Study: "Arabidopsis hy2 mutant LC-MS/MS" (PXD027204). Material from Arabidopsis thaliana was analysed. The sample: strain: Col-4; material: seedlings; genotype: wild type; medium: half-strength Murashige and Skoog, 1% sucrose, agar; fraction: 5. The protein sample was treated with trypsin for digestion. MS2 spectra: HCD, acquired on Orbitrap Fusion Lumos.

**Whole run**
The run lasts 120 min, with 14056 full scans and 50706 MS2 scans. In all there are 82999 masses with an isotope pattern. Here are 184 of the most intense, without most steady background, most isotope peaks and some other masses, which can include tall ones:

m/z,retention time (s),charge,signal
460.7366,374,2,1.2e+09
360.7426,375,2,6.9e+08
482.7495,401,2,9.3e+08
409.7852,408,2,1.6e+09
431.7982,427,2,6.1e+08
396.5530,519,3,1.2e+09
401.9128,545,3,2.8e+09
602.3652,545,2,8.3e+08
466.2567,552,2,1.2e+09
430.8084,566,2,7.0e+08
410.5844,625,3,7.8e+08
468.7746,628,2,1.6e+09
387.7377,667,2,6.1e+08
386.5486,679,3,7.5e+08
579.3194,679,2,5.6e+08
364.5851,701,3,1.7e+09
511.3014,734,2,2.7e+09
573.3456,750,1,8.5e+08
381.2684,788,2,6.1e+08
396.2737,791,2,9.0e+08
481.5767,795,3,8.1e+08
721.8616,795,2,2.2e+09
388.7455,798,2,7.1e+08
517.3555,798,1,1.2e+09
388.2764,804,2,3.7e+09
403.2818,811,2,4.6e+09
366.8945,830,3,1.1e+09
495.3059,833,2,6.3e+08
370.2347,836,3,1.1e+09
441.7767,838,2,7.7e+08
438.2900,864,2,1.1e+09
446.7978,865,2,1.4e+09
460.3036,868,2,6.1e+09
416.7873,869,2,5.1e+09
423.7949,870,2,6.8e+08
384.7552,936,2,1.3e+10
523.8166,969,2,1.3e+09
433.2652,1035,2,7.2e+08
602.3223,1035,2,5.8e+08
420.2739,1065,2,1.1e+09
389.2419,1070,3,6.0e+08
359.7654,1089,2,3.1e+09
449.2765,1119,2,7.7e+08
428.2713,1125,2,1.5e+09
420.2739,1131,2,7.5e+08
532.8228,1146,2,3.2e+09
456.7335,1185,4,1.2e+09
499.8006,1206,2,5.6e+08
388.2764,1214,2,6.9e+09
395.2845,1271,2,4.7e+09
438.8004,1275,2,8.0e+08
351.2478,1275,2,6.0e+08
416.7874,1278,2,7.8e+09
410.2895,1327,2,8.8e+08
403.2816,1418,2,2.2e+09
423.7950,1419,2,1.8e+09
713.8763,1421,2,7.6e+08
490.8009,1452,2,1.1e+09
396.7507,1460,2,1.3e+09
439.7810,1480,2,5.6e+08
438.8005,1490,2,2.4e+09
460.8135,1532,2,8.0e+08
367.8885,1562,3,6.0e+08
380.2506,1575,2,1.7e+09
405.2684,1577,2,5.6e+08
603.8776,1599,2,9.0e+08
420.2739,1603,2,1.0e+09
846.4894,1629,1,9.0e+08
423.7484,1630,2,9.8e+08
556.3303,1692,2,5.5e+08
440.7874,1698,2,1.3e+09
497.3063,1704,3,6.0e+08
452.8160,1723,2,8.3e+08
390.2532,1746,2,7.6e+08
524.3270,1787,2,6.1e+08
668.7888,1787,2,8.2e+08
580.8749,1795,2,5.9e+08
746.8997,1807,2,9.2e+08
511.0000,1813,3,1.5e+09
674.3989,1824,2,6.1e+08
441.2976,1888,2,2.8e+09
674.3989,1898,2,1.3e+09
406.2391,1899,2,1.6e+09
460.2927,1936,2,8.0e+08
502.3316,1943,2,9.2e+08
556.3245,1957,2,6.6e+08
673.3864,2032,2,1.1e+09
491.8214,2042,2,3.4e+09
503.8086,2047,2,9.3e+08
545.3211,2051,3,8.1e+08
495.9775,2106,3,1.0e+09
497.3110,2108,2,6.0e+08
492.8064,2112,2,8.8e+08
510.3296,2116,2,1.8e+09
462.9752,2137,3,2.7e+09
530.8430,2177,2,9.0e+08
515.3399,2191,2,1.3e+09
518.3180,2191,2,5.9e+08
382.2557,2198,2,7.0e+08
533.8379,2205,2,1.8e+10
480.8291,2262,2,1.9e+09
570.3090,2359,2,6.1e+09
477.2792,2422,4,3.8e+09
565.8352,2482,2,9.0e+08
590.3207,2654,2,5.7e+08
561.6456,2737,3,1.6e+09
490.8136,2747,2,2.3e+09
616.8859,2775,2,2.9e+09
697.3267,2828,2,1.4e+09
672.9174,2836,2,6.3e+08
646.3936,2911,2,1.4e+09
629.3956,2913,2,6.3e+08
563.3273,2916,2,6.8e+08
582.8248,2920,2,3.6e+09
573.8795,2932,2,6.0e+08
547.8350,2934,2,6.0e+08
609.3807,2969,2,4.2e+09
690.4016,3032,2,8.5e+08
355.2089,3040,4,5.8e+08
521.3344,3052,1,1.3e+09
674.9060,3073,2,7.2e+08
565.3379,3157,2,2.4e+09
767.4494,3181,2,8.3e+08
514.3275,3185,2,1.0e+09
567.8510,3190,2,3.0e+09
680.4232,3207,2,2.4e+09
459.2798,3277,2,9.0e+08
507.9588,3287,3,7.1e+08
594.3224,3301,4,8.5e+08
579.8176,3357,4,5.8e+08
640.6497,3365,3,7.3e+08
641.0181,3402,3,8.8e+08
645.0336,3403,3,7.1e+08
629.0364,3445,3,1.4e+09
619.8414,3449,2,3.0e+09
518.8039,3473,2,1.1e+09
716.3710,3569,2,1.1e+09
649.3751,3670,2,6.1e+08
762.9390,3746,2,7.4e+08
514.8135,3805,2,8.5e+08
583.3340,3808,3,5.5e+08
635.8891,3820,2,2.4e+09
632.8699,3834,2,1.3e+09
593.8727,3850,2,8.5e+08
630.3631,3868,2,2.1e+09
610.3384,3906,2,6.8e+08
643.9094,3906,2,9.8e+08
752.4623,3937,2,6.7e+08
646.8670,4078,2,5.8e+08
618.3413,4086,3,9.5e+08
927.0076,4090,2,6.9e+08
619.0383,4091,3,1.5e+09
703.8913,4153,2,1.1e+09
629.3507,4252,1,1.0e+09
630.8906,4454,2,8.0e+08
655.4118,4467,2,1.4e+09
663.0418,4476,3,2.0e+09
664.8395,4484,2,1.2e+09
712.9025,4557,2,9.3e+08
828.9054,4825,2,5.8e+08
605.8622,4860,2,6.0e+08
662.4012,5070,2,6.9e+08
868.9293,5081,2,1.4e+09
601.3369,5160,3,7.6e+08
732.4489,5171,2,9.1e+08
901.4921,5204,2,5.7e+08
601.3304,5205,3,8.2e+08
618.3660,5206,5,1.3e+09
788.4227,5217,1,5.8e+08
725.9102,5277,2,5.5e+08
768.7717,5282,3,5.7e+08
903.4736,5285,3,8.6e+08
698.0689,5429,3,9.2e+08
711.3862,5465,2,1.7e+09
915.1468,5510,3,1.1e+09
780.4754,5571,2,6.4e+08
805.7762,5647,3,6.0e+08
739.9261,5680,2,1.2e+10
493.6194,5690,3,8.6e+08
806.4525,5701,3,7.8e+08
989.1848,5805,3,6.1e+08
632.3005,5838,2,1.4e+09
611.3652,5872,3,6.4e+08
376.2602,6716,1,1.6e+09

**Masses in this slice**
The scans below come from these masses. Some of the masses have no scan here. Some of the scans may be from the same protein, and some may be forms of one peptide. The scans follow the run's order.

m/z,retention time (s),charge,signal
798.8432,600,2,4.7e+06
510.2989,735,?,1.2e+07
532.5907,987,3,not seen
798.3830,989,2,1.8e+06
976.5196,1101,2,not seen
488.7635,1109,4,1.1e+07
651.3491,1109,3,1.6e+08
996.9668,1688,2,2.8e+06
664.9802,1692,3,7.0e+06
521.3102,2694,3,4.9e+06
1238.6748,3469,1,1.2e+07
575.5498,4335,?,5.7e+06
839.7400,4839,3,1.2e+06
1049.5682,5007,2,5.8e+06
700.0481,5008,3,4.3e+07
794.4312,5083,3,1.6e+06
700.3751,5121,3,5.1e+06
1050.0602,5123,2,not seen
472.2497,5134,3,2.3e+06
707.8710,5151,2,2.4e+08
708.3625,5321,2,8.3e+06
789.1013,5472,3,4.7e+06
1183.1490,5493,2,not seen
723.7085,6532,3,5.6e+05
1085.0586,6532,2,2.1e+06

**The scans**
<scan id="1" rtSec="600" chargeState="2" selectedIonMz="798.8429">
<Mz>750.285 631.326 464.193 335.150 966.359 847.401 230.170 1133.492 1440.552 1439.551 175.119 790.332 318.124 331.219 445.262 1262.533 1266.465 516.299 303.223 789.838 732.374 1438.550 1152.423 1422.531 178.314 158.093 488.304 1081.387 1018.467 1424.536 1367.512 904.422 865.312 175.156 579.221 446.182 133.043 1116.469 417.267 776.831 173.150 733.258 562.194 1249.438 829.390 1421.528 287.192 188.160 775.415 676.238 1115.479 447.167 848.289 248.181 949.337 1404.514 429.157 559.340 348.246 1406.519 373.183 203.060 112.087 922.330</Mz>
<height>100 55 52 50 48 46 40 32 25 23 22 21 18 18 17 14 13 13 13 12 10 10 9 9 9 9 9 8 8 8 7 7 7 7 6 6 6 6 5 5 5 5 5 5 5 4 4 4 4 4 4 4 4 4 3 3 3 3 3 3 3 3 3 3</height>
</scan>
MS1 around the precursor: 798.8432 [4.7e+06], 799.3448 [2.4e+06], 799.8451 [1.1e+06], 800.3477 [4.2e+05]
Top hit: [+229.1629]-TNADTDGNDEC[+57.0215]R
How sure: confident
Also possible: n/a
Source protein: EP1-like glycoprotein 3 (At1g78850, Q9ZVA4)
Interpreted peaks: immonium R-NH3 at 112.087, immonium C(cam) at 133.043, y1-NH3+ at 158.093, y1+ at 175.119, whole tag at 230.170, a1+ at 303.223, y2-NH3+ at 318.124, b1+ at 331.219, y2+ at 335.150, a2+ at 417.267, b2+ at 445.262, y3-H2O+ at 446.182, y3-NH3+ at 447.167, y3+ at 464.193, a3+ at 488.304, b3+ at 516.299, y4-NH3+ at 562.194, y4+ at 579.221, b4+ at 631.326, y5-NH3+ at 676.238, b5+ at 732.374, y6-NH3+ at 733.258, y6+ at 750.285, precursor-H2O++ at 789.838, precursor-NH3++ at 790.332, b6-H2O+ at 829.390, b6+ at 847.401, y7-NH3+ at 848.289, y7+ at 865.312, b7+ at 904.422, y8-NH3+ at 949.337, y8+ at 966.359, b8+ at 1018.467, y9+ at 1081.387, b9-H2O+ at 1115.479, b9-NH3+ at 1116.469, b9+ at 1133.492, y10+ at 1152.423, y11-NH3+ at 1249.438, b10+ at 1262.533, y11+ at 1266.465

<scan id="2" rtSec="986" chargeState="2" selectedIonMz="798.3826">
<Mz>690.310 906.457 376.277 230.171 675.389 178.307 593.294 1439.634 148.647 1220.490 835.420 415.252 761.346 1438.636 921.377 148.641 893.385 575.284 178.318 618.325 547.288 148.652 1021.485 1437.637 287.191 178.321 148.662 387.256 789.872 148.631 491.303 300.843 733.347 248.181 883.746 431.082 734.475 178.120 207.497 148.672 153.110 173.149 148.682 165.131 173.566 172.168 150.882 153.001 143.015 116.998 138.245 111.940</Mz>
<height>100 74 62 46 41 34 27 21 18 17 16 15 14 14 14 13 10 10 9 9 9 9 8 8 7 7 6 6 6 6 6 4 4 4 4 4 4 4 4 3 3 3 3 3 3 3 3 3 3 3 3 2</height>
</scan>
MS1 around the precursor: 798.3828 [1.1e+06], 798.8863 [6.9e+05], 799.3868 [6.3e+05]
Top hit: [+229.1629]-GQC[+57.0215]N[+0.9840]AC[+57.0215]PSDK[+229.1629]
How sure: confident
Also possible: n/a
Source protein: EP1-like glycoprotein 3 (At1g78850, Q9ZVA4)
Interpreted peaks: whole tag at 230.171, b1+ at 287.191, y1+ at 376.277, a2+ at 387.256, b2+ at 415.252, y2+ at 491.303, a3+ at 547.288, b3+ at 575.284, y4+ at 675.389, b4+ at 690.310, a5+ at 733.347, b5+ at 761.346, precursor-NH3++ at 789.872, y5+ at 835.420, a6+ at 893.385, y6+ at 906.457, b6+ at 921.377, y7+ at 1021.485, b9+ at 1220.490

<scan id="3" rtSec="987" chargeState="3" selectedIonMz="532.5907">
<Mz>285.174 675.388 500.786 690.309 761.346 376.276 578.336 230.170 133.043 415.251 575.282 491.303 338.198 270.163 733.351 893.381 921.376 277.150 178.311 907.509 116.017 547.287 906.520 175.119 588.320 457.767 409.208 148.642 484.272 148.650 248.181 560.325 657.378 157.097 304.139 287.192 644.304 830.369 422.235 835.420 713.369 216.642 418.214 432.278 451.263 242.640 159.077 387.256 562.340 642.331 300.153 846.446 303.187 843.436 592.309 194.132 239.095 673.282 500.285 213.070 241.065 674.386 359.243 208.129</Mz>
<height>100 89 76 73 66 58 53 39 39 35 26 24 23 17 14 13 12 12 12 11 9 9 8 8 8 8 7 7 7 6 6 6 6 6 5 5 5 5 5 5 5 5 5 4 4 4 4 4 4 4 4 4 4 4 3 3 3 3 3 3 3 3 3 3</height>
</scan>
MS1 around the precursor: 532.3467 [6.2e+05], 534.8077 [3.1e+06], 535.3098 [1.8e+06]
Same neutral mass as scan 2, at another charge and at about the same time. The peaks in common include scan 2's b3+, b4+, b5+, b6+, y1+, y2+, y4+ and y5+.
Top hit: [+229.1629]-GQC[+57.0215]N[+0.9840]AC[+57.0215]PSDK[+229.1629]
How sure: confident
Also possible: n/a
Source protein: EP1-like glycoprotein 3 (At1g78850, Q9ZVA4)
Interpreted peaks: immonium C(cam) at 133.043, whole tag at 230.170, b1+ at 287.192, y4++ at 338.198, y1+ at 376.276, a2+ at 387.256, y5-H2O++ at 409.208, b2+ at 415.251, y5++ at 418.214, y2+ at 491.303, a3+ at 547.287, y3-H2O+ at 560.325, b3+ at 575.282, y3+ at 578.336, y4-H2O+ at 657.378, b4-NH3+ at 673.282, y4+ at 675.388, b4+ at 690.309, a5+ at 733.351, b5+ at 761.346, y5+ at 835.420, a6+ at 893.381, b6+ at 921.376

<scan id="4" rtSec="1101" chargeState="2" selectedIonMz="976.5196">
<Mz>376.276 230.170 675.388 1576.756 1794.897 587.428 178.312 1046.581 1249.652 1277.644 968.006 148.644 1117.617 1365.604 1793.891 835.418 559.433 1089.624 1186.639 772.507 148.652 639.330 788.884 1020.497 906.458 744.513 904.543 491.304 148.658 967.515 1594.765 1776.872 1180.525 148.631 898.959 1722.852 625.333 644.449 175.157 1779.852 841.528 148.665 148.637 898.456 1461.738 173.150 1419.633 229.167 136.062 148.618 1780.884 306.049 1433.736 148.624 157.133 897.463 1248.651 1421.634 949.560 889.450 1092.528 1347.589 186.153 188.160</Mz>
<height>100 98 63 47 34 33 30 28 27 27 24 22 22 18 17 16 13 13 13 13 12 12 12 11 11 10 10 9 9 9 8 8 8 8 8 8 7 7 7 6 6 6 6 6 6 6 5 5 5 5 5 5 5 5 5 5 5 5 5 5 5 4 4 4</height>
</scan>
Against scan 2, this peptide measures about 356.27 Da heavier. The peaks in common include scan 2's y1+, y2+, y4+, y5+ and y6+. Shifted by that mass: that scan's b4+ to 1046.581 (b5+ here), b5+ to 1117.617 (b6+ here), b6+ to 1277.644 (b7+ here), b9+ to 1576.756 (b10+ here).
Top hit: [+229.1629]-K[+229.1629]GQC[+57.0215]NAC[+57.0215]PSDK[+229.1629]
How sure: confident
Also possible: n/a
Source protein: EP1-like glycoprotein 3 (At1g78850, Q9ZVA4)
Interpreted peaks: whole tag at 230.170, y1+ at 376.276, y2+ at 491.304, a1+ at 559.433, b1+ at 587.428, b7++ at 639.330, b2+ at 644.449, y4+ at 675.388, a3+ at 744.513, b3+ at 772.507, b10++ at 788.884, y5+ at 835.418, y6+ at 906.458, precursor-H2O++ at 967.515, precursor-NH3++ at 968.006, y7+ at 1020.497, b5+ at 1046.581, a6+ at 1089.624, b6+ at 1117.617, y8+ at 1180.525, a7+ at 1249.652, b7+ at 1277.644, y10-H2O+ at 1347.589, y10+ at 1365.604, a9+ at 1433.736, b9+ at 1461.738, b10+ at 1576.756

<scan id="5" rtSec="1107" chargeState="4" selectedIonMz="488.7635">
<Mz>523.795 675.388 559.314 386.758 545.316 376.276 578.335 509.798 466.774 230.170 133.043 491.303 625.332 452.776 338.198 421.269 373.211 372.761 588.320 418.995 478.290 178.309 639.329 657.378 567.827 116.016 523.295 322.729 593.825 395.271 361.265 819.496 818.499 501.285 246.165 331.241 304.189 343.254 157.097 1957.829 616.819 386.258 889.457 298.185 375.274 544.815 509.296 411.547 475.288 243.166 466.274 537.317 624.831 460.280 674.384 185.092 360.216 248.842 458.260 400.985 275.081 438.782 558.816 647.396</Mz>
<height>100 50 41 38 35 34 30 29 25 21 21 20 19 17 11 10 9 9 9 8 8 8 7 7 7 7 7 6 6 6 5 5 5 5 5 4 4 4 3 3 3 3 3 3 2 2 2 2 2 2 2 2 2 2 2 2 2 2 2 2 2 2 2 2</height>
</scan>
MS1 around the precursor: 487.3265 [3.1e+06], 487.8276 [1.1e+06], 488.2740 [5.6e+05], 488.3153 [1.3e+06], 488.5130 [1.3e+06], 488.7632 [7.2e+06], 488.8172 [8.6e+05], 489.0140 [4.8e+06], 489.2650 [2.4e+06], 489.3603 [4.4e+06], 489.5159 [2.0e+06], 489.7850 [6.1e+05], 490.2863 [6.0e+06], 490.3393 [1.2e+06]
The same neutral mass as scan 4, at another charge and at about the same time. Shared peaks include that scan's b7++, y1+, y2+ and y4+.
Top hit: [+229.1629]-K[+229.1629]GQC[+57.0215]NAC[+57.0215]PSDK[+229.1629]
How sure: confident
Also possible: n/a
Source protein: EP1-like glycoprotein 3 (At1g78850, Q9ZVA4)
Interpreted peaks: immonium C(cam) at 133.043, internal PS-CO at 157.097, internal PS at 185.092, whole tag at 230.170, internal C[+57.0215]N at 275.081, b2++ at 322.729, y4++ at 338.198, y1+ at 376.276, b3++ at 386.758, b4-NH3++ at 458.260, b4++ at 466.774, y2+ at 491.303, b5++ at 523.795, b6++ at 559.314, y3+ at 578.335, b7++ at 639.329, y4-H2O+ at 657.378, y4+ at 675.388

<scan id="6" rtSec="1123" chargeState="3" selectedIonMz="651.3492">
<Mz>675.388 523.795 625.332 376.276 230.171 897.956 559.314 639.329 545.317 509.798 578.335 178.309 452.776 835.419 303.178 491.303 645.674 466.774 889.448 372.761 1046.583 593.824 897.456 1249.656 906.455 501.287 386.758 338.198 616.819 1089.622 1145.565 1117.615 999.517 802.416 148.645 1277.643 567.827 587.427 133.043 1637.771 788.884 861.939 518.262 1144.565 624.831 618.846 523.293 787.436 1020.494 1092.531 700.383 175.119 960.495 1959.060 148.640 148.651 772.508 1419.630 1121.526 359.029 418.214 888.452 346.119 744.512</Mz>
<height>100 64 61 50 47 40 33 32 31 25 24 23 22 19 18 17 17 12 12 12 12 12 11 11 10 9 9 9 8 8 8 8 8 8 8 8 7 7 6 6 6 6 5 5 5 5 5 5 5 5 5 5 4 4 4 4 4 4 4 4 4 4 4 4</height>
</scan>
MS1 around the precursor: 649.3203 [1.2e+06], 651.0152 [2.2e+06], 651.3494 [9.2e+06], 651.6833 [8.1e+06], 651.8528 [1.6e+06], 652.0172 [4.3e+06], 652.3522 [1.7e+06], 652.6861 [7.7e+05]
The same neutral mass as scan 5, in a different charge state and at about the same time. The peaks in common include that scan's b5++, b6++, b7++, y1+, y2+, y3+, y4+ and y4++.
Top hit: [+229.1629]-K[+229.1629]GQC[+57.0215]NAC[+57.0215]PSDK[+229.1629]
How sure: confident
Also possible: n/a
Source protein: EP1-like glycoprotein 3 (At1g78850, Q9ZVA4)
Interpreted peaks: immonium C(cam) at 133.043, whole tag at 230.171, y4++ at 338.198, internal GQC[+57.0215] at 346.119, y1+ at 376.276, b3++ at 386.758, y5++ at 418.214, b4++ at 466.774, y2+ at 491.303, b5++ at 523.795, b6++ at 559.314, y3+ at 578.335, b1+ at 587.427, b7++ at 639.329, precursor-NH3+++ at 645.674, y4+ at 675.388, a3+ at 744.512, b3+ at 772.508, b10++ at 788.884, y5+ at 835.419, y6-H2O+ at 888.452, y6+ at 906.455, y7+ at 1020.494, b5+ at 1046.583, a6+ at 1089.622, b6+ at 1117.615, a7+ at 1249.656, b7+ at 1277.643

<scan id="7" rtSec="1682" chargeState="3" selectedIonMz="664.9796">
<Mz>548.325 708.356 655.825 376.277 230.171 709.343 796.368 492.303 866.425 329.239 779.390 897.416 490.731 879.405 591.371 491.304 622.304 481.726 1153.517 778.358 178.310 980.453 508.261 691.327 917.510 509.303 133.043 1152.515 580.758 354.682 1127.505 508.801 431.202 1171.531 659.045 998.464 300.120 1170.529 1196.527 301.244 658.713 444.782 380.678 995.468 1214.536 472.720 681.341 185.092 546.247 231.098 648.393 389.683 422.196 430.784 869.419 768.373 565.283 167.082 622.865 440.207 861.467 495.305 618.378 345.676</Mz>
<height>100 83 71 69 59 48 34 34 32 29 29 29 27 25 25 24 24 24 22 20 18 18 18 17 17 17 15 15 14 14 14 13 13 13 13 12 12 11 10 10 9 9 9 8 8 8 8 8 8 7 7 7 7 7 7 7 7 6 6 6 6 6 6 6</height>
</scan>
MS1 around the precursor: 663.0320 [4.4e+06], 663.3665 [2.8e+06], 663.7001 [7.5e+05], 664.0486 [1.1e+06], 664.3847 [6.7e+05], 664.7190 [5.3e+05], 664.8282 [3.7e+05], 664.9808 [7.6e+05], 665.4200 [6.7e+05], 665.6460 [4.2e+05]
Top hit: [+229.1629]-YN[+0.9840]GGSSTTESAC[+57.0215]GDK[+229.1629]
How sure: confident
Also possible: n/a
Source protein: EP1-like glycoprotein 3 (At1g78850, Q9ZVA4)
Interpreted peaks: immonium C(cam) at 133.043, whole tag at 230.171, internal TE at 231.098, y4-H2O++ at 345.676, y4++ at 354.682, y1+ at 376.277, y2+ at 491.304, b2+ at 508.261, y3+ at 548.325, b3+ at 565.283, b4+ at 622.304, a5+ at 681.341, b5-H2O+ at 691.327, y4+ at 708.356, b5+ at 709.343, a6+ at 768.373, b6-H2O+ at 778.358, y5+ at 779.390, b6+ at 796.368, y6+ at 866.425, a7+ at 869.419, b7-H2O+ at 879.405, b7+ at 897.416, b8-H2O+ at 980.453, y7+ at 995.468, b8+ at 998.464, b9+ at 1127.505, b10-H2O+ at 1196.527, b10+ at 1214.536

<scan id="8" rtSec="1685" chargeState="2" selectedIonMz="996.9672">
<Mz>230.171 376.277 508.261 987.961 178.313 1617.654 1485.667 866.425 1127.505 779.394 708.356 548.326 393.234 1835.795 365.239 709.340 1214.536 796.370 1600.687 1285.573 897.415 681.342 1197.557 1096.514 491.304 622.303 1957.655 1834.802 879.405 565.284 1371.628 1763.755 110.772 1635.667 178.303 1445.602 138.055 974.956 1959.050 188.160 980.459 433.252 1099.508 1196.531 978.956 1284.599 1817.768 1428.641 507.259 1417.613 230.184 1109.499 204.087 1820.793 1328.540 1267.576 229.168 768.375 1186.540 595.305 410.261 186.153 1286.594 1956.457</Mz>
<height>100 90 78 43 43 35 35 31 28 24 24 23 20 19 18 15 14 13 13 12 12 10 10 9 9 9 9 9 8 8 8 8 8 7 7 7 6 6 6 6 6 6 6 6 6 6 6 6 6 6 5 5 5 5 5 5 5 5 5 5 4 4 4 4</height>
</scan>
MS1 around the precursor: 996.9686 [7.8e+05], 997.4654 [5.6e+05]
Same neutral mass as scan 7, at another charge and at about the same time. Recurring here: scan 7's b9+, b10+, y1+, y2+, y3+, y4+, y5+ and y6+.
Top hit: [+229.1629]-YN[+0.9840]GGSSTTESAC[+57.0215]GDK[+229.1629]
How sure: confident
Also possible: n/a
Source protein: EP1-like glycoprotein 3 (At1g78850, Q9ZVA4)
Interpreted peaks: whole tag at 230.171, a1+ at 365.239, y1+ at 376.277, b1+ at 393.234, y2+ at 491.304, b2+ at 508.261, y3+ at 548.326, b3+ at 565.284, b4+ at 622.303, a5+ at 681.342, y4+ at 708.356, b5+ at 709.340, a6+ at 768.375, y5+ at 779.394, b6+ at 796.370, y6+ at 866.425, b7-H2O+ at 879.405, b7+ at 897.415, b8-H2O+ at 980.459, precursor-H2O++ at 987.961, y8+ at 1096.514, a9+ at 1099.508, b9-H2O+ at 1109.499, b9+ at 1127.505, a10+ at 1186.540, b10-H2O+ at 1196.531, y9+ at 1197.557, b10+ at 1214.536, b11-H2O+ at 1267.576, y10+ at 1284.599, b11+ at 1285.573, y11+ at 1371.628, a12+ at 1417.613, y12+ at 1428.641, b12+ at 1445.602, y13+ at 1485.667, y14+ at 1600.687, b14+ at 1617.654

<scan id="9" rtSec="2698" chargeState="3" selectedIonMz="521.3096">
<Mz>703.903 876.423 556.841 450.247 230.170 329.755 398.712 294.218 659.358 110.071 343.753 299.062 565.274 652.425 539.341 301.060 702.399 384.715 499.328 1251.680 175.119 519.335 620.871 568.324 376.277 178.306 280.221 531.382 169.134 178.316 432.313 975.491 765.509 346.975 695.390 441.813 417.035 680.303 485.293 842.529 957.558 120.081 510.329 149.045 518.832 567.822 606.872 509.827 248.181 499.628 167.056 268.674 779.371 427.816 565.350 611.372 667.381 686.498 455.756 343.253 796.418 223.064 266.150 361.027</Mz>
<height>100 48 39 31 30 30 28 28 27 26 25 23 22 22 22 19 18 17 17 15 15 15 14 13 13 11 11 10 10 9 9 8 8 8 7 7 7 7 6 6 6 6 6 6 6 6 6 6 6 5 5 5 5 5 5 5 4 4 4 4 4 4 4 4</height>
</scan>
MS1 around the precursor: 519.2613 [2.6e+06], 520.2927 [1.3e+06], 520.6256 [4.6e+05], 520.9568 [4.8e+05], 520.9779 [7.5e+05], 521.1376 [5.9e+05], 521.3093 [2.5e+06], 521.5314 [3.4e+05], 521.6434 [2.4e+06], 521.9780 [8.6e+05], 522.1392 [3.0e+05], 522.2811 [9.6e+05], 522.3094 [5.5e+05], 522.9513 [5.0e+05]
Top hit: [+229.1629]-K[+229.1629]VPVDDQFR
How sure: confident
Also possible: n/a
Source protein: EP1-like glycoprotein 3 (At1g78850, Q9ZVA4) (or a close relative)
Interpreted peaks: immonium F at 120.081, y1+ at 175.119, whole tag at 230.170, b1++ at 294.218, b2++ at 343.753, b4++ at 441.813, y3+ at 450.247, b5++ at 499.328, b6++ at 556.841, y4+ at 565.274, b7++ at 620.871, y5+ at 680.303, b2+ at 686.498, y6+ at 779.371, y7+ at 876.423, y8+ at 975.491

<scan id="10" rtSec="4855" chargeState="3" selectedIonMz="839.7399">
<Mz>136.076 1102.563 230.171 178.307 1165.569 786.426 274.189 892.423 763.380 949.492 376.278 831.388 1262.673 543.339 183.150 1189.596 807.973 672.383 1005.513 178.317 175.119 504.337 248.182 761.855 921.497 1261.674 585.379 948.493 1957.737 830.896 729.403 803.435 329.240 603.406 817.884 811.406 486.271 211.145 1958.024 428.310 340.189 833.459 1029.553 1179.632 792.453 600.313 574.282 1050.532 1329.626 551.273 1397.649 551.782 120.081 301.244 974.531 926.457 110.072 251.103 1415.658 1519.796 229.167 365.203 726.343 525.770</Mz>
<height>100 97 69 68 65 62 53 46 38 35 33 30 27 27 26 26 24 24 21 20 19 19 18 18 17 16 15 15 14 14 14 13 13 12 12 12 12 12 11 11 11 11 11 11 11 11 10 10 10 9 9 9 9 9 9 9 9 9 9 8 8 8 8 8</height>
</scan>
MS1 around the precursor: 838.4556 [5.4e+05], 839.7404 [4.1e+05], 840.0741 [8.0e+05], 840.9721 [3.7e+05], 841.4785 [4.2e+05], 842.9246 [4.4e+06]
Top hit: [+229.1629]-VVN[+0.9840]EGGYTDYSPIEYNPDVR
How sure: confident
Also possible: n/a
Source protein: EP1-like glycoprotein 3 (At1g78850, Q9ZVA4) (or a close relative)
Interpreted peaks: immonium Y at 136.076, y1+ at 175.119, internal PI-CO at 183.150, internal PI at 211.145, whole tag at 230.171, internal YS at 251.103, y2+ at 274.189, a1+ at 301.244, b1+ at 329.240, internal PIE at 340.189, b2+ at 428.310, y4+ at 486.271, b3+ at 543.339, y9++ at 551.782, y5+ at 600.313, b4+ at 672.383, b5+ at 729.403, y6+ at 763.380, b6+ at 786.426, y7+ at 892.423, a7+ at 921.497, b7+ at 949.492, y8+ at 1005.513, b8+ at 1050.532, y9+ at 1102.563, b9+ at 1165.569, y10+ at 1189.596, b11-H2O+ at 1397.649, b11+ at 1415.658

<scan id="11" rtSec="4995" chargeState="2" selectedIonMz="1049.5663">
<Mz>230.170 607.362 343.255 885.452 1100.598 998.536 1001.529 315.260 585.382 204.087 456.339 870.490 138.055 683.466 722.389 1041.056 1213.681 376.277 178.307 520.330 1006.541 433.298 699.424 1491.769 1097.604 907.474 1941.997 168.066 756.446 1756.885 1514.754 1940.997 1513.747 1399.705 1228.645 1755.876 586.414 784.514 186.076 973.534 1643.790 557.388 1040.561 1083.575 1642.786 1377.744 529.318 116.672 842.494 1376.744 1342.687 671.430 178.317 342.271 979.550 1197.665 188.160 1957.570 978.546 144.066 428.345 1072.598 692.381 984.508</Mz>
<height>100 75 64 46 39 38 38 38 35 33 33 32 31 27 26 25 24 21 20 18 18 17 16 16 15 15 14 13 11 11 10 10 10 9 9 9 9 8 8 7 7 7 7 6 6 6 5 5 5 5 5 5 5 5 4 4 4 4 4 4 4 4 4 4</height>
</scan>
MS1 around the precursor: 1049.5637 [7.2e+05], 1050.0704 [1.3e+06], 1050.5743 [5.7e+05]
Top hit: [+229.1629]-ILENGNMVIYDSSGK[+229.1629]
How sure: confident
Also possible: n/a
Source protein: EP1-like glycoprotein 3 (At1g78850, Q9ZVA4)
Interpreted peaks: whole tag at 230.170, a1+ at 315.260, b1+ at 343.255, y1+ at 376.277, a2+ at 428.345, y2+ at 433.298, b2+ at 456.339, y3+ at 520.330, a3+ at 557.388, b3+ at 585.382, y4+ at 607.362, a4+ at 671.430, b4+ at 699.424, y5+ at 722.389, b5+ at 756.446, a6+ at 842.494, b6+ at 870.490, y6+ at 885.452, a7+ at 973.534, b7-NH3+ at 984.508, y7+ at 998.536, b7+ at 1001.529, precursor-H2O++ at 1040.561, precursor-NH3++ at 1041.056, a8+ at 1072.598, b8-NH3+ at 1083.575, y8+ at 1097.604, b8+ at 1100.598, b9+ at 1213.681, y9+ at 1228.645, y10+ at 1342.687, b10+ at 1376.744, b10+ iso1 at 1377.744, y11+ at 1399.705, b11+ at 1491.769, y12+ at 1513.747, y12+ iso1 at 1514.754, y13+ at 1642.786, y13+ iso1 at 1643.790, y14+ at 1755.876, y14+ iso1 at 1756.885

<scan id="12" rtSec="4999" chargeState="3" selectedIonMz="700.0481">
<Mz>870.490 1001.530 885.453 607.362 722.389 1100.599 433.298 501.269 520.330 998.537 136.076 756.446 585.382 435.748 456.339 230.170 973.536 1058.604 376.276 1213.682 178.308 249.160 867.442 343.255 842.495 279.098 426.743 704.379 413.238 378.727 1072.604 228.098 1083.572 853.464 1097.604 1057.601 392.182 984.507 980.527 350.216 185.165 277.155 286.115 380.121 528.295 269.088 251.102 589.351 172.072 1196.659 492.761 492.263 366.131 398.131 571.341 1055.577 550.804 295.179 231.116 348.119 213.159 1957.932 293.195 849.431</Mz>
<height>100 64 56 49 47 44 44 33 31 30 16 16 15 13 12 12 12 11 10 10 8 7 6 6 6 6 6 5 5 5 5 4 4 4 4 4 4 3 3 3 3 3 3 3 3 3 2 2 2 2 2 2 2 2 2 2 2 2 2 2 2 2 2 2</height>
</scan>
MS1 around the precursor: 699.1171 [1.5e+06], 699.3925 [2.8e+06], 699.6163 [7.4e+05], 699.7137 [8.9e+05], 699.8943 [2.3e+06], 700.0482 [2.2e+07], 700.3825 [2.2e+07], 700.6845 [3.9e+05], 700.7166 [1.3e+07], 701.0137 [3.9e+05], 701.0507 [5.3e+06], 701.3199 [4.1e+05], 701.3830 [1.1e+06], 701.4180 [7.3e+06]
Same neutral mass as scan 11, at another charge and at about the same time. Shared peaks include that scan's y1+, y2+, y3+, y4+, y5+, y6+, y7+ and y8+.
Top hit: [+229.1629]-ILENGNMVIYDSSGK[+229.1629]
How sure: confident
Also possible: n/a
Source protein: EP1-like glycoprotein 3 (At1g78850, Q9ZVA4)
Interpreted peaks: immonium Y at 136.076, internal NG at 172.072, internal VI-CO at 185.165, internal VI at 213.159, whole tag at 230.170, internal MV at 231.116, internal IY-CO at 249.160, internal YD-CO at 251.102, internal IY at 277.155, internal YD at 279.098, internal NGN at 286.115, y4-H2O++ at 295.179, b1+ at 343.255, internal YDS-H2O at 348.119, internal YDS at 366.131, y1+ at 376.276, internal IYD at 392.182, y2+ at 433.298, b2+ at 456.339, y3+ at 520.330, b3+ at 585.382, y4-H2O+ at 589.351, y4+ at 607.362, y5-H2O+ at 704.379, y5+ at 722.389, b5+ at 756.446, a6+ at 842.495, b6-NH3+ at 853.464, y6-H2O+ at 867.442, b6+ at 870.490, y6+ at 885.453, a7+ at 973.536, y7-H2O+ at 980.527, b7-NH3+ at 984.507, y7+ at 998.537, b7+ at 1001.530, a8+ at 1072.604, b8-NH3+ at 1083.572, y8+ at 1097.604, b8+ at 1100.599, b9-NH3+ at 1196.659, b9+ at 1213.682

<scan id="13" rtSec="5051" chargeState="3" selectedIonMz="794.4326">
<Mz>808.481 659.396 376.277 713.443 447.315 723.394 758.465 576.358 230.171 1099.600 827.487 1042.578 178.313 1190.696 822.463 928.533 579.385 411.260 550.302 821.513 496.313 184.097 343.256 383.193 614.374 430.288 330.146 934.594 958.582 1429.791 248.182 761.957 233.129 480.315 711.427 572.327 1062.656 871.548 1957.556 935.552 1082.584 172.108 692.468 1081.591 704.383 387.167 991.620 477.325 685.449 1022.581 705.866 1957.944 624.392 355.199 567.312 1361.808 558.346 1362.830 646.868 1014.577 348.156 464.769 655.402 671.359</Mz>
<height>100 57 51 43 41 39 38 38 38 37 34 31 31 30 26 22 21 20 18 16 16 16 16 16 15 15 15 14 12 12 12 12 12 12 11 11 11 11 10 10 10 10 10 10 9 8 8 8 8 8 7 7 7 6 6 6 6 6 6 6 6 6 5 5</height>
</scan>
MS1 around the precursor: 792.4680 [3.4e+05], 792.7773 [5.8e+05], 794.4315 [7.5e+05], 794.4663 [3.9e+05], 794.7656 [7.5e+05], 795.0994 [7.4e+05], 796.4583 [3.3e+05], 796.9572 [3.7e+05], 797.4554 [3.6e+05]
Top hit: [+229.1629]-LSPSVNTNGPYSLVM[+15.9949]EAK[+229.1629]
How sure: confident
Also possible: n/a
Source protein: EP1-like glycoprotein 3 (At1g78850, Q9ZVA4)
Interpreted peaks: whole tag at 230.171, internal PYS-H2O at 330.146, b1+ at 343.256, internal PYS at 348.156, y1+ at 376.277, internal NTNG at 387.167, b2+ at 430.288, y2+ at 447.315, y3-H2O+ at 558.346, y3+ at 576.358, b4+ at 614.374, y4-CH4SO+ at 659.396, a5+ at 685.449, b5+ at 713.443, y4+ at 723.394, y5-CH4SO+ at 758.465, y5+ at 822.463, b6+ at 827.487, y6-CH4SO+ at 871.548, b7+ at 928.533, y6+ at 935.552, y7-CH4SO+ at 958.582, a8+ at 1014.577, y7+ at 1022.581, b8+ at 1042.578, b9-H2O+ at 1081.591, b9-H2O+ iso1 at 1082.584, b9+ at 1099.600

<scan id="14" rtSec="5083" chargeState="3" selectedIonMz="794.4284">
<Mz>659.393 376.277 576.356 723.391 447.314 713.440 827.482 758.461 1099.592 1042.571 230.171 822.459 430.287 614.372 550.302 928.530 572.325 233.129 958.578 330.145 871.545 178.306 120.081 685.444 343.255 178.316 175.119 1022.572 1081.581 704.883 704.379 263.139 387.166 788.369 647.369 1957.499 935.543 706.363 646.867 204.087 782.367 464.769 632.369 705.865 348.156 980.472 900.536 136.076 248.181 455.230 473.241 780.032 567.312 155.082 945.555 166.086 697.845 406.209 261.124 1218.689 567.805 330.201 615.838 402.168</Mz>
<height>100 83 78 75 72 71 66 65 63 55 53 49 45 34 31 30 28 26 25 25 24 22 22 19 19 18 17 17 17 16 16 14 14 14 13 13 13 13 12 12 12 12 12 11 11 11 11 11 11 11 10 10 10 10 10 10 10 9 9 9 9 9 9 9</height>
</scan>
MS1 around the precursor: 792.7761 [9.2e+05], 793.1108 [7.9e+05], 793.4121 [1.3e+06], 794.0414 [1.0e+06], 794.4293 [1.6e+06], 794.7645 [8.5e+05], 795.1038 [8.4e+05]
Same precursor as scan 13. The peaks in common include scan 13's b9+, y1+, y2+, y3+, y4+, y5+, y6+ and y7+.
Top hit: [+229.1629]-LSPSVNTNGPYSLVM[+15.9949]EAK[+229.1629]
How sure: fairly confident
Also possible: n/a
Source protein: EP1-like glycoprotein 3 (At1g78850, Q9ZVA4)
Interpreted peaks: immonium Y at 136.076, internal GP at 155.082, whole tag at 230.171, internal PY-CO at 233.129, internal PY at 261.124, internal PYS-H2O at 330.145, b1+ at 343.255, internal PYS at 348.156, y1+ at 376.277, b2+ at 430.287, y2+ at 447.314, y3+ at 576.356, b4+ at 614.372, y4-CH4SO+ at 659.393, a5+ at 685.444, y4-NH3+ at 706.363, b5+ at 713.440, y4+ at 723.391, y5-CH4SO+ at 758.461, y5+ at 822.459, b6+ at 827.482, y6-CH4SO+ at 871.545, a7+ at 900.536, b7+ at 928.530, y6+ at 935.543, y7-CH4SO+ at 958.578, y7+ at 1022.572, b8+ at 1042.571, b9-H2O+ at 1081.581, b9+ at 1099.592, y9-CH4SO+ at 1218.689

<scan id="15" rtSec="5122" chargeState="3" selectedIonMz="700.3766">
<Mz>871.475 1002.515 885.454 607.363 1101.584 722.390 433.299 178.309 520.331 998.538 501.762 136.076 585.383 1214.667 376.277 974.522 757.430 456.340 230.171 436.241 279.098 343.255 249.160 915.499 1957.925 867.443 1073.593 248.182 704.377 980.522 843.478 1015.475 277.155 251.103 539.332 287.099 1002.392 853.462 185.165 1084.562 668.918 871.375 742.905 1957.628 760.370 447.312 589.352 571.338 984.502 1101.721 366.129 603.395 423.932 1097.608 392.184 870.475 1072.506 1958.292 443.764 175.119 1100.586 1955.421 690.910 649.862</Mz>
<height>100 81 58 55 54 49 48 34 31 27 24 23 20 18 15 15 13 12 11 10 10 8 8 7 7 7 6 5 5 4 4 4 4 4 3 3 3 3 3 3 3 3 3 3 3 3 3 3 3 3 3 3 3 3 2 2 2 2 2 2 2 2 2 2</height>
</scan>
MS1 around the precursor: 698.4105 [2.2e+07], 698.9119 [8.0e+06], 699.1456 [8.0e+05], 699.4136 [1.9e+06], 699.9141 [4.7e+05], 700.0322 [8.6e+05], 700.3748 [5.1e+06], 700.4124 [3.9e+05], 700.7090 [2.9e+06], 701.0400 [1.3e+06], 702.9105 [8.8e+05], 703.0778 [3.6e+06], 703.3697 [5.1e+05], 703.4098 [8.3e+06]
Relative to scan 12, the neutral mass is about 0.99 Da heavier. Recurring here: that scan's y1+, y2+, y3+, y4+, y5+, y6+, y7+ and y8+. Moved by the same mass: that scan's b5+ to 757.430, b6+ to 871.475, b7+ to 1002.515, b8+ to 1101.584, b9+ to 1214.667.
Top hit: [+229.1629]-ILEN[+0.9840]GNMVIYDSSGK[+229.1629]
How sure: fairly confident
Also possible: n/a
Source protein: EP1-like glycoprotein 3 (At1g78850, Q9ZVA4)
Interpreted peaks: immonium Y at 136.076, whole tag at 230.171, internal IY-CO at 249.160, internal YD-CO at 251.103, internal IY at 277.155, internal YD at 279.098, internal N[+0.9840]GN at 287.099, b1+ at 343.255, internal YDS at 366.129, y1+ at 376.277, internal IYD at 392.184, y2+ at 433.299, b2+ at 456.340, y3+ at 520.331, b3+ at 585.383, y4-H2O+ at 589.352, y4+ at 607.363, y5-H2O+ at 704.377, y5+ at 722.390, b5+ at 757.430, a6+ at 843.478, b6-H2O+ at 853.462, y6-H2O+ at 867.443, b6+ at 871.475, y6+ at 885.454, a7+ at 974.522, y7-H2O+ at 980.522, b7-H2O+ at 984.502, y7+ at 998.538, b7+ at 1002.515, a8+ at 1073.593, b8-NH3+ at 1084.562, y8+ at 1097.608, b8+ at 1101.584, b9+ at 1214.667

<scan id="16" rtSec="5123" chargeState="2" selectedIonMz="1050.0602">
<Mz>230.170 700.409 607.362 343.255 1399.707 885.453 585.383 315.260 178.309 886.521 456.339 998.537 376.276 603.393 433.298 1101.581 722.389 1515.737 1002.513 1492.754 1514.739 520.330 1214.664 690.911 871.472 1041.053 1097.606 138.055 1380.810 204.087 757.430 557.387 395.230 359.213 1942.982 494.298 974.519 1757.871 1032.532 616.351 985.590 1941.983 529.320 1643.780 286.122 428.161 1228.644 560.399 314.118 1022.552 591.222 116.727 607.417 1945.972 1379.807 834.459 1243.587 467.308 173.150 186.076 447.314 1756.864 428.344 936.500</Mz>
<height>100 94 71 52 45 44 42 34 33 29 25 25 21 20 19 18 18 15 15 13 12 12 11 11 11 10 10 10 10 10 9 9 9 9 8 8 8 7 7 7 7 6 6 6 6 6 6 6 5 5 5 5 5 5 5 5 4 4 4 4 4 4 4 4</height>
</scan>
Same neutral mass as scan 15, in a different charge state and at about the same time. The peaks in common include scan 15's y1+, y2+, y3+, y4+, y5+, y6+, y7+ and y8+.
Top hit: [+229.1629]-ILEN[+0.9840]GNMVIYDSSGK[+229.1629]
How sure: confident
Also possible: n/a
Source protein: EP1-like glycoprotein 3 (At1g78850, Q9ZVA4)
Interpreted peaks: whole tag at 230.170, a1+ at 315.260, b1+ at 343.255, y1+ at 376.276, a2+ at 428.344, y2+ at 433.298, b2+ at 456.339, y3+ at 520.330, a3+ at 557.387, b3+ at 585.383, y4+ at 607.362, b4+ at 700.409, y5+ at 722.389, b5+ at 757.430, b6+ at 871.472, y6+ at 885.453, a7+ at 974.519, y7+ at 998.537, b7+ at 1002.513, precursor-H2O++ at 1041.053, y8+ at 1097.606, b8+ at 1101.581, b9+ at 1214.664, y9+ at 1228.644, y11+ at 1399.707, b11+ at 1492.754, y12+ at 1514.739, y12+ iso1 at 1515.737, y13+ at 1643.780, y14+ at 1756.864, y14+ iso1 at 1757.871

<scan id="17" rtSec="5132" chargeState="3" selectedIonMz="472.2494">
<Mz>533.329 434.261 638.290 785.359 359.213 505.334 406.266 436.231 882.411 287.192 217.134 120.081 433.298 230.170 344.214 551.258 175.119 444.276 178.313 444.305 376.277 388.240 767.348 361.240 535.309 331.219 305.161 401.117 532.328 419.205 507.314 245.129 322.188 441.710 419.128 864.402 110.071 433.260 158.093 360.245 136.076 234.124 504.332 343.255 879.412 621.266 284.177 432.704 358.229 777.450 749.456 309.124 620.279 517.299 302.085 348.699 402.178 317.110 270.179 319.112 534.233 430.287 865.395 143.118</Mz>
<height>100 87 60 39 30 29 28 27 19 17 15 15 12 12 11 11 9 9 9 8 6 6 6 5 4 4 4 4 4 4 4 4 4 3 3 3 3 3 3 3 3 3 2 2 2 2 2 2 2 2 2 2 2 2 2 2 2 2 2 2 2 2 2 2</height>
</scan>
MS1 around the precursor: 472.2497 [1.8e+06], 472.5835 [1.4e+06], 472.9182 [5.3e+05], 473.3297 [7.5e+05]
Top hit: [+229.1629]-GFVPFSDNFR
How sure: confident
Also possible: n/a
Source protein: EP1-like glycoprotein 3 (At1g78850, Q9ZVA4) (or a close relative)
Interpreted peaks: immonium F at 120.081, y1-NH3+ at 158.093, y1+ at 175.119, internal PF-CO at 217.134, whole tag at 230.170, internal PF at 245.129, b1+ at 287.192, y2-NH3+ at 305.161, internal SDN at 317.110, y2+ at 322.188, a2+ at 406.266, y3-NH3+ at 419.205, y7-H2O++ at 432.704, b2+ at 434.261, y3+ at 436.231, y7++ at 441.710, a3+ at 505.334, b3+ at 533.329, y4-NH3+ at 534.233, y4+ at 551.258, y5-H2O+ at 620.279, y5-NH3+ at 621.266, y5+ at 638.290, a5+ at 749.456, y6-H2O+ at 767.348, b5+ at 777.450, y6+ at 785.359, y7-H2O+ at 864.402, y7+ at 882.411

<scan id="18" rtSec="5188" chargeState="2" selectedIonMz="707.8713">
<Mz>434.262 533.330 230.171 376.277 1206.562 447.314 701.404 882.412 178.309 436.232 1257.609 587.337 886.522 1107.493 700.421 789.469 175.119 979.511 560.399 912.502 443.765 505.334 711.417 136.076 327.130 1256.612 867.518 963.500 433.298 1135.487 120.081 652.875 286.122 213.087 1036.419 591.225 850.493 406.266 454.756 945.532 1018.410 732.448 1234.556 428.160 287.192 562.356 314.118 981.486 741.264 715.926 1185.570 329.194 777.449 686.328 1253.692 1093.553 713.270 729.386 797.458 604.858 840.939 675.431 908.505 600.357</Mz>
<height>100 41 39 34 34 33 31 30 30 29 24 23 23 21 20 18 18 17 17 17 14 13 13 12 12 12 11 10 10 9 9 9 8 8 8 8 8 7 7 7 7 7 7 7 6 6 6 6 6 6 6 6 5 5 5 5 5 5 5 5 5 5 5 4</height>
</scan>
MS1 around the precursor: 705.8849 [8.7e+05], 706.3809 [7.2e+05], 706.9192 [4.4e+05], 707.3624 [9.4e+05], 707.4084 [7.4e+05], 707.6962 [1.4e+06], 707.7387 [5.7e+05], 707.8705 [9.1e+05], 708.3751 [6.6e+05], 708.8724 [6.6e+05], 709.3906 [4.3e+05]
The same neutral mass as scan 17, in a different charge state. The peaks in common include scan 17's b1+, b2+, b3+, b5+, y1+, y3+ and y7+.
Top hit: [+229.1629]-GFVPFSDNFR
How sure: confident
Also possible: n/a
Source protein: EP1-like glycoprotein 3 (At1g78850, Q9ZVA4) (or a close relative)
Interpreted peaks: immonium F at 120.081, y1+ at 175.119, whole tag at 230.171, b1+ at 287.192, a2+ at 406.266, b2+ at 434.262, y3+ at 436.232, a3+ at 505.334, b3+ at 533.330, b5+ at 777.449, y7+ at 882.412, b7+ at 979.511, y8+ at 981.486, b8+ at 1093.553

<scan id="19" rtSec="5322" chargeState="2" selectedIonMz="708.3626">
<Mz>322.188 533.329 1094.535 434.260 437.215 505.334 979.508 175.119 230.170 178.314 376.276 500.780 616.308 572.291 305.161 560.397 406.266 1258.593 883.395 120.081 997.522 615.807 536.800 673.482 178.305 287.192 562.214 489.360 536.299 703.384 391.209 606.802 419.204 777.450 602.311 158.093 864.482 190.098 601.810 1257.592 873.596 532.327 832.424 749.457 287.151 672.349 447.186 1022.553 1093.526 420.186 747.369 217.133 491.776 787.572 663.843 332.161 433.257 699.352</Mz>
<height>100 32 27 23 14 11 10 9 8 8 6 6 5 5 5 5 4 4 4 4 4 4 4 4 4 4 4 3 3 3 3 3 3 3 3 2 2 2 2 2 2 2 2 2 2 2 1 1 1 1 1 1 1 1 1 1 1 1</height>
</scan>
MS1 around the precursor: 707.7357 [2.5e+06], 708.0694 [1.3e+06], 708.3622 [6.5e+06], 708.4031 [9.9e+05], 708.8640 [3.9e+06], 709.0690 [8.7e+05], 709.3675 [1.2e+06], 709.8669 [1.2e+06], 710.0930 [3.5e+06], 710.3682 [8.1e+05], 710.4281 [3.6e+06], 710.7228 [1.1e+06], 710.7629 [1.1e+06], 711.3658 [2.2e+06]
Compared with scan 18, the neutral mass is about 0.98 Da heavier. The peaks in common include scan 18's b1+, b2+, b3+, b5+, b7+ and y1+. Moved by the same mass: that scan's b8+ to 1094.535, y3+ to 437.215, y7+ to 883.395.
Top hit: [+229.1629]-GFVPFSDN[+0.9840]FR
How sure: confident
Also possible: n/a
Source protein: EP1-like glycoprotein 3 (At1g78850, Q9ZVA4) (or a close relative)
Interpreted peaks: immonium F at 120.081, y1-NH3+ at 158.093, y1+ at 175.119, whole tag at 230.170, b1+ at 287.192, y2-NH3+ at 305.161, y2+ at 322.188, internal PFS at 332.161, a2+ at 406.266, y3-H2O+ at 419.204, y3-NH3+ at 420.186, b2+ at 434.260, y3+ at 437.215, internal PFSD at 447.186, a3+ at 505.334, b3+ at 533.329, internal PFSDN[+0.9840] at 562.214, precursor-H2O++ at 699.352, a5+ at 749.457, b5+ at 777.450, b6+ at 864.482, y7+ at 883.395, b7+ at 979.508, b8+ at 1094.535

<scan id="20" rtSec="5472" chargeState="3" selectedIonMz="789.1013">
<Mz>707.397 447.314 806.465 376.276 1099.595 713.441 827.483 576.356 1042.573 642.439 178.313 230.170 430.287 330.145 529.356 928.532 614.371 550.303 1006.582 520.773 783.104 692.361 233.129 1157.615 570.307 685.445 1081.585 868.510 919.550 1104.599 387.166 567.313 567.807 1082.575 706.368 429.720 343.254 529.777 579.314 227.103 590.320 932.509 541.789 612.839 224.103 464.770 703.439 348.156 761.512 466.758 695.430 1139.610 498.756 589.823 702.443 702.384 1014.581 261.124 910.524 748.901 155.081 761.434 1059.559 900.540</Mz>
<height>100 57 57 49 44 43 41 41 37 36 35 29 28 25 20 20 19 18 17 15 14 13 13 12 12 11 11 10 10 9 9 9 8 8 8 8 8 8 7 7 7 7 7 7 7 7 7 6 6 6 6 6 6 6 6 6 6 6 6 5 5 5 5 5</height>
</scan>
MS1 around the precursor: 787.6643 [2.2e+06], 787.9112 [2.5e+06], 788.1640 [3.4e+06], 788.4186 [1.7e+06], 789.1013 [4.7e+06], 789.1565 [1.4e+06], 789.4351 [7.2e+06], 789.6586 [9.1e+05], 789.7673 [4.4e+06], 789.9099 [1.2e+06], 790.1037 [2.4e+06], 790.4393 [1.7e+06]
Compared with scan 14, this peptide measures about 15.98 Da lighter. Recurring here: scan 14's b5+, b6+, b7+, b8+, b9+, y1+, y2+ and y3+. Shifted by that mass: scan 14's y4+ to 707.397, y5+ to 806.465, y6+ to 919.550, y7+ to 1006.582.
Top hit: [+229.1629]-LSPSVNTNGPYSLVMEAK[+229.1629]
How sure: confident
Also possible: n/a
Source protein: EP1-like glycoprotein 3 (At1g78850, Q9ZVA4)
Interpreted peaks: internal GP at 155.081, whole tag at 230.170, internal PY-CO at 233.129, internal PY at 261.124, internal PYS-H2O at 330.145, b1+ at 343.254, internal PYS at 348.156, y1+ at 376.276, internal NTNG at 387.166, b2+ at 430.287, y2+ at 447.314, y3+ at 576.356, b4+ at 614.371, a5+ at 685.445, b5-H2O+ at 695.430, y4+ at 707.397, b5+ at 713.441, precursor-H2O+++ at 783.104, y5+ at 806.465, b6+ at 827.483, a7+ at 900.540, b7-H2O+ at 910.524, y6+ at 919.550, b7+ at 928.532, y7+ at 1006.582, a8+ at 1014.581, b8+ at 1042.573, b9-H2O+ at 1081.585, b9-NH3+ at 1082.575, b9+ at 1099.595

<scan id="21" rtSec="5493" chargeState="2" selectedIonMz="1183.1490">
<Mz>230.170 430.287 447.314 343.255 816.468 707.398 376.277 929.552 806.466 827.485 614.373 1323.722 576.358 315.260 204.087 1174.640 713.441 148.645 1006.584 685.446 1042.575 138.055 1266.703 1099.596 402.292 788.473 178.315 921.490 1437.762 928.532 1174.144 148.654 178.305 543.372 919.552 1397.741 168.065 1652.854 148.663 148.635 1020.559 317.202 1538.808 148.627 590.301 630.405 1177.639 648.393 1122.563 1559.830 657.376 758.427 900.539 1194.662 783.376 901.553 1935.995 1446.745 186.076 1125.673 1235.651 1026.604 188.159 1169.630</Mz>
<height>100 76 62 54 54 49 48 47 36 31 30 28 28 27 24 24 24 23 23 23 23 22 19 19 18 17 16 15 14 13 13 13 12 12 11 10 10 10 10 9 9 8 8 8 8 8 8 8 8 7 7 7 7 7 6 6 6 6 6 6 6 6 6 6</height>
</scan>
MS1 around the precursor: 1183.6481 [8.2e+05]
The same neutral mass as scan 20, at another charge and at about the same time. The peaks in common include scan 20's b9+, y1+, y2+, y3+, y4+, y5+, y6+ and y7+.
Top hit: [+229.1629]-LSPSVNTNGPYSLVMEAK[+229.1629]
How sure: confident
Also possible: n/a
Source protein: EP1-like glycoprotein 3 (At1g78850, Q9ZVA4)
Interpreted peaks: whole tag at 230.170, a1+ at 315.260, b1+ at 343.255, y1+ at 376.277, a2+ at 402.292, b2+ at 430.287, y2+ at 447.314, y3+ at 576.358, b4+ at 614.373, a5+ at 685.446, y4+ at 707.398, b5+ at 713.441, y5+ at 806.466, b6+ at 827.485, a7+ at 900.539, y6+ at 919.552, b7+ at 928.532, y7+ at 1006.584, b8+ at 1042.575, b9+ at 1099.596, precursor-H2O++ at 1174.144, precursor-NH3++ at 1174.640, y9+ at 1266.703, y10+ at 1323.722, y11+ at 1437.762, b12+ at 1446.745, y12+ at 1538.808, b13+ at 1559.830, y13+ at 1652.854, y16+ at 1935.995

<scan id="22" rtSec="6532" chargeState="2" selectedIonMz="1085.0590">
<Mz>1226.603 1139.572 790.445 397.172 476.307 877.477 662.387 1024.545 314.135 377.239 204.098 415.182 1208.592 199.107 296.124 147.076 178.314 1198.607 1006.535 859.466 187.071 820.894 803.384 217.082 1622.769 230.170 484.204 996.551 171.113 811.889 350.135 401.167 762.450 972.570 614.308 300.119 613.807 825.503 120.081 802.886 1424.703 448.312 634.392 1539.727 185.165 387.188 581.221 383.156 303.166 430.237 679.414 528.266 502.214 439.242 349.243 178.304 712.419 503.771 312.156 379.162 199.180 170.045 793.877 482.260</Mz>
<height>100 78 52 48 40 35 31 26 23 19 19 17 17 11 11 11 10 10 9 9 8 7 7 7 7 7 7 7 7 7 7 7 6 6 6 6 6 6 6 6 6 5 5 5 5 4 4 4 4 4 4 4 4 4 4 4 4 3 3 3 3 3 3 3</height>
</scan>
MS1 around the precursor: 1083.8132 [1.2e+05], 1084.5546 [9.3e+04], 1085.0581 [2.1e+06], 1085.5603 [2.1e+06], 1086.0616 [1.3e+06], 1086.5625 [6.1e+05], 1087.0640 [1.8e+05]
Top hit: [+229.1629]-FVWQSFDSPTDTLLVGQ
How sure: confident
Also possible: n/a
Source protein: EP1-like glycoprotein 3 (At1g78850, Q9ZVA4) (or a close relative)
Interpreted peaks: immonium F at 120.081, y1+ at 147.076, internal PT-CO at 171.113, y2-NH3+ at 187.071, internal PT at 199.107, y2+ at 204.098, internal TD at 217.082, whole tag at 230.170, internal PTD-H2O at 296.124, internal DSP at 300.119, y3+ at 303.166, internal PTD at 314.135, a1+ at 349.243, internal SFD at 350.135, b1+ at 377.239, internal DSPT at 401.167, internal PTDT at 415.182, a2+ at 448.312, b2+ at 476.307, internal PTDTL at 528.266, a3+ at 634.392, b3+ at 662.387, a4+ at 762.450, b4+ at 790.445, b5-H2O+ at 859.466, b5+ at 877.477, a6+ at 996.551, b6-H2O+ at 1006.535, b6+ at 1024.545, b7+ at 1139.572, a8+ at 1198.607, b8-H2O+ at 1208.592, b8+ at 1226.603, b10+ at 1424.703, b11+ at 1539.727, b12-H2O+ at 1622.769

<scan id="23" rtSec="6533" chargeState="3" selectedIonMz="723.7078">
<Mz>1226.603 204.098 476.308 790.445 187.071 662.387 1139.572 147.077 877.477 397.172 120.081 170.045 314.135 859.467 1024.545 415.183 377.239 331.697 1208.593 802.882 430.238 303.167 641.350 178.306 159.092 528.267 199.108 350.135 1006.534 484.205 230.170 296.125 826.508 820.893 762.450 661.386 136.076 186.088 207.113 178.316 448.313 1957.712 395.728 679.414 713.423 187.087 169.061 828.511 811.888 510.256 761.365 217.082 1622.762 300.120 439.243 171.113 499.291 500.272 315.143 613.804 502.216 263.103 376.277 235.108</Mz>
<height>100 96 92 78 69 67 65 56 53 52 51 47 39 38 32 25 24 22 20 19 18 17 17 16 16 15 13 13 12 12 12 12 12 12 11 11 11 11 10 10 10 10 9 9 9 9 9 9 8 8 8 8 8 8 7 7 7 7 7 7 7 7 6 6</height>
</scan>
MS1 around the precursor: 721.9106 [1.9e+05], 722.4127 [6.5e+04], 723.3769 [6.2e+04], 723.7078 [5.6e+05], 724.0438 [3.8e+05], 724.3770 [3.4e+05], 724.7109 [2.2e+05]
The same neutral mass as scan 22, in a different charge state and at about the same time. Shared peaks include scan 22's b4+, b5+, b6+, b7+, b8+, y1+, y2+ and y3+.
Top hit: [+229.1629]-FVWQSFDSPTDTLLVGQ
How sure: confident
Also possible: n/a
Source protein: EP1-like glycoprotein 3 (At1g78850, Q9ZVA4) (or a close relative)
Interpreted peaks: immonium F at 120.081, y1+ at 147.077, immonium W at 159.092, internal PT-CO at 171.113, y2-H2O+ at 186.088, y2-NH3+ at 187.071, internal PT at 199.108, y2+ at 204.098, internal SF-CO at 207.113, internal TD at 217.082, whole tag at 230.170, internal SF at 235.108, internal FD at 263.103, internal PTD-H2O at 296.125, internal DSP at 300.120, y3+ at 303.167, internal PTD at 314.135, internal WQ at 315.143, internal SFD at 350.135, b1+ at 377.239, internal PTDT at 415.183, a2+ at 448.313, b2+ at 476.308, internal PTDTL at 528.267, internal PTDTLL at 641.350, b3+ at 662.387, a4+ at 762.450, b4+ at 790.445, b5-H2O+ at 859.467, b5+ at 877.477, b6-H2O+ at 1006.534, b6+ at 1024.545, b7+ at 1139.572, b8-H2O+ at 1208.593, b8+ at 1226.603, b12-H2O+ at 1622.762

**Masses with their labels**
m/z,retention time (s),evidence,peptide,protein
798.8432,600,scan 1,[+229.1629]-TNADTDGNDEC[+57.0215]R,At1g78850
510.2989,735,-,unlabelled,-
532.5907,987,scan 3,[+229.1629]-GQC[+57.0215]N[+0.9840]AC[+57.0215]PSDK[+229.1629],At1g78850
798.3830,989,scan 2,[+229.1629]-GQC[+57.0215]N[+0.9840]AC[+57.0215]PSDK[+229.1629],At1g78850
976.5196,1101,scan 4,[+229.1629]-K[+229.1629]GQC[+57.0215]NAC[+57.0215]PSDK[+229.1629],At1g78850
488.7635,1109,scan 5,[+229.1629]-K[+229.1629]GQC[+57.0215]NAC[+57.0215]PSDK[+229.1629],At1g78850
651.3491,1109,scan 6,[+229.1629]-K[+229.1629]GQC[+57.0215]NAC[+57.0215]PSDK[+229.1629],At1g78850
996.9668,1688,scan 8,[+229.1629]-YN[+0.9840]GGSSTTESAC[+57.0215]GDK[+229.1629],At1g78850
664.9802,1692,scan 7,[+229.1629]-YN[+0.9840]GGSSTTESAC[+57.0215]GDK[+229.1629],At1g78850
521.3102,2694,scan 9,[+229.1629]-K[+229.1629]VPVDDQFR,At1g78850 (or a close relative)
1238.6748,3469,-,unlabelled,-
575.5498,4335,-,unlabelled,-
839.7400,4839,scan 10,[+229.1629]-VVN[+0.9840]EGGYTDYSPIEYNPDVR,At1g78850 (or a close relative)
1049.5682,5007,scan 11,[+229.1629]-ILENGNMVIYDSSGK[+229.1629],At1g78850
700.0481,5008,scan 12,[+229.1629]-ILENGNMVIYDSSGK[+229.1629],At1g78850
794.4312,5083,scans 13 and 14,[+229.1629]-LSPSVNTNGPYSLVM[+15.9949]EAK[+229.1629],At1g78850
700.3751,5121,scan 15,[+229.1629]-ILEN[+0.9840]GNMVIYDSSGK[+229.1629],At1g78850
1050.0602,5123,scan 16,[+229.1629]-ILEN[+0.9840]GNMVIYDSSGK[+229.1629],At1g78850
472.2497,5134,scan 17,[+229.1629]-GFVPFSDNFR,At1g78850 (or a close relative)
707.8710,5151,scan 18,[+229.1629]-GFVPFSDNFR,At1g78850 (or a close relative)
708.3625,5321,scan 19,[+229.1629]-GFVPFSDN[+0.9840]FR,At1g78850 (or a close relative)
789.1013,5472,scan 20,[+229.1629]-LSPSVNTNGPYSLVMEAK[+229.1629],At1g78850
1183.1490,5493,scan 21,[+229.1629]-LSPSVNTNGPYSLVMEAK[+229.1629],At1g78850
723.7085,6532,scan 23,[+229.1629]-FVWQSFDSPTDTLLVGQ,At1g78850 (or a close relative)
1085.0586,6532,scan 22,[+229.1629]-FVWQSFDSPTDTLLVGQ,At1g78850 (or a close relative)

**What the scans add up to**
- Scans 1, 2, 3, 4, 5, 6, 7, 8, 9, 10, 11, 12, 13, 14, 15, 16, 17, 18, 19, 20, 21, 22 and 23: 10 peptides of EP1-like glycoprotein 3 (At1g78850, Q9ZVA4). These scans cover residues 23-61, 138-169, 183-200, 305-316, 329-339 and 376-390 of its 441 residues. 4 of the peptides could also come from a close relative.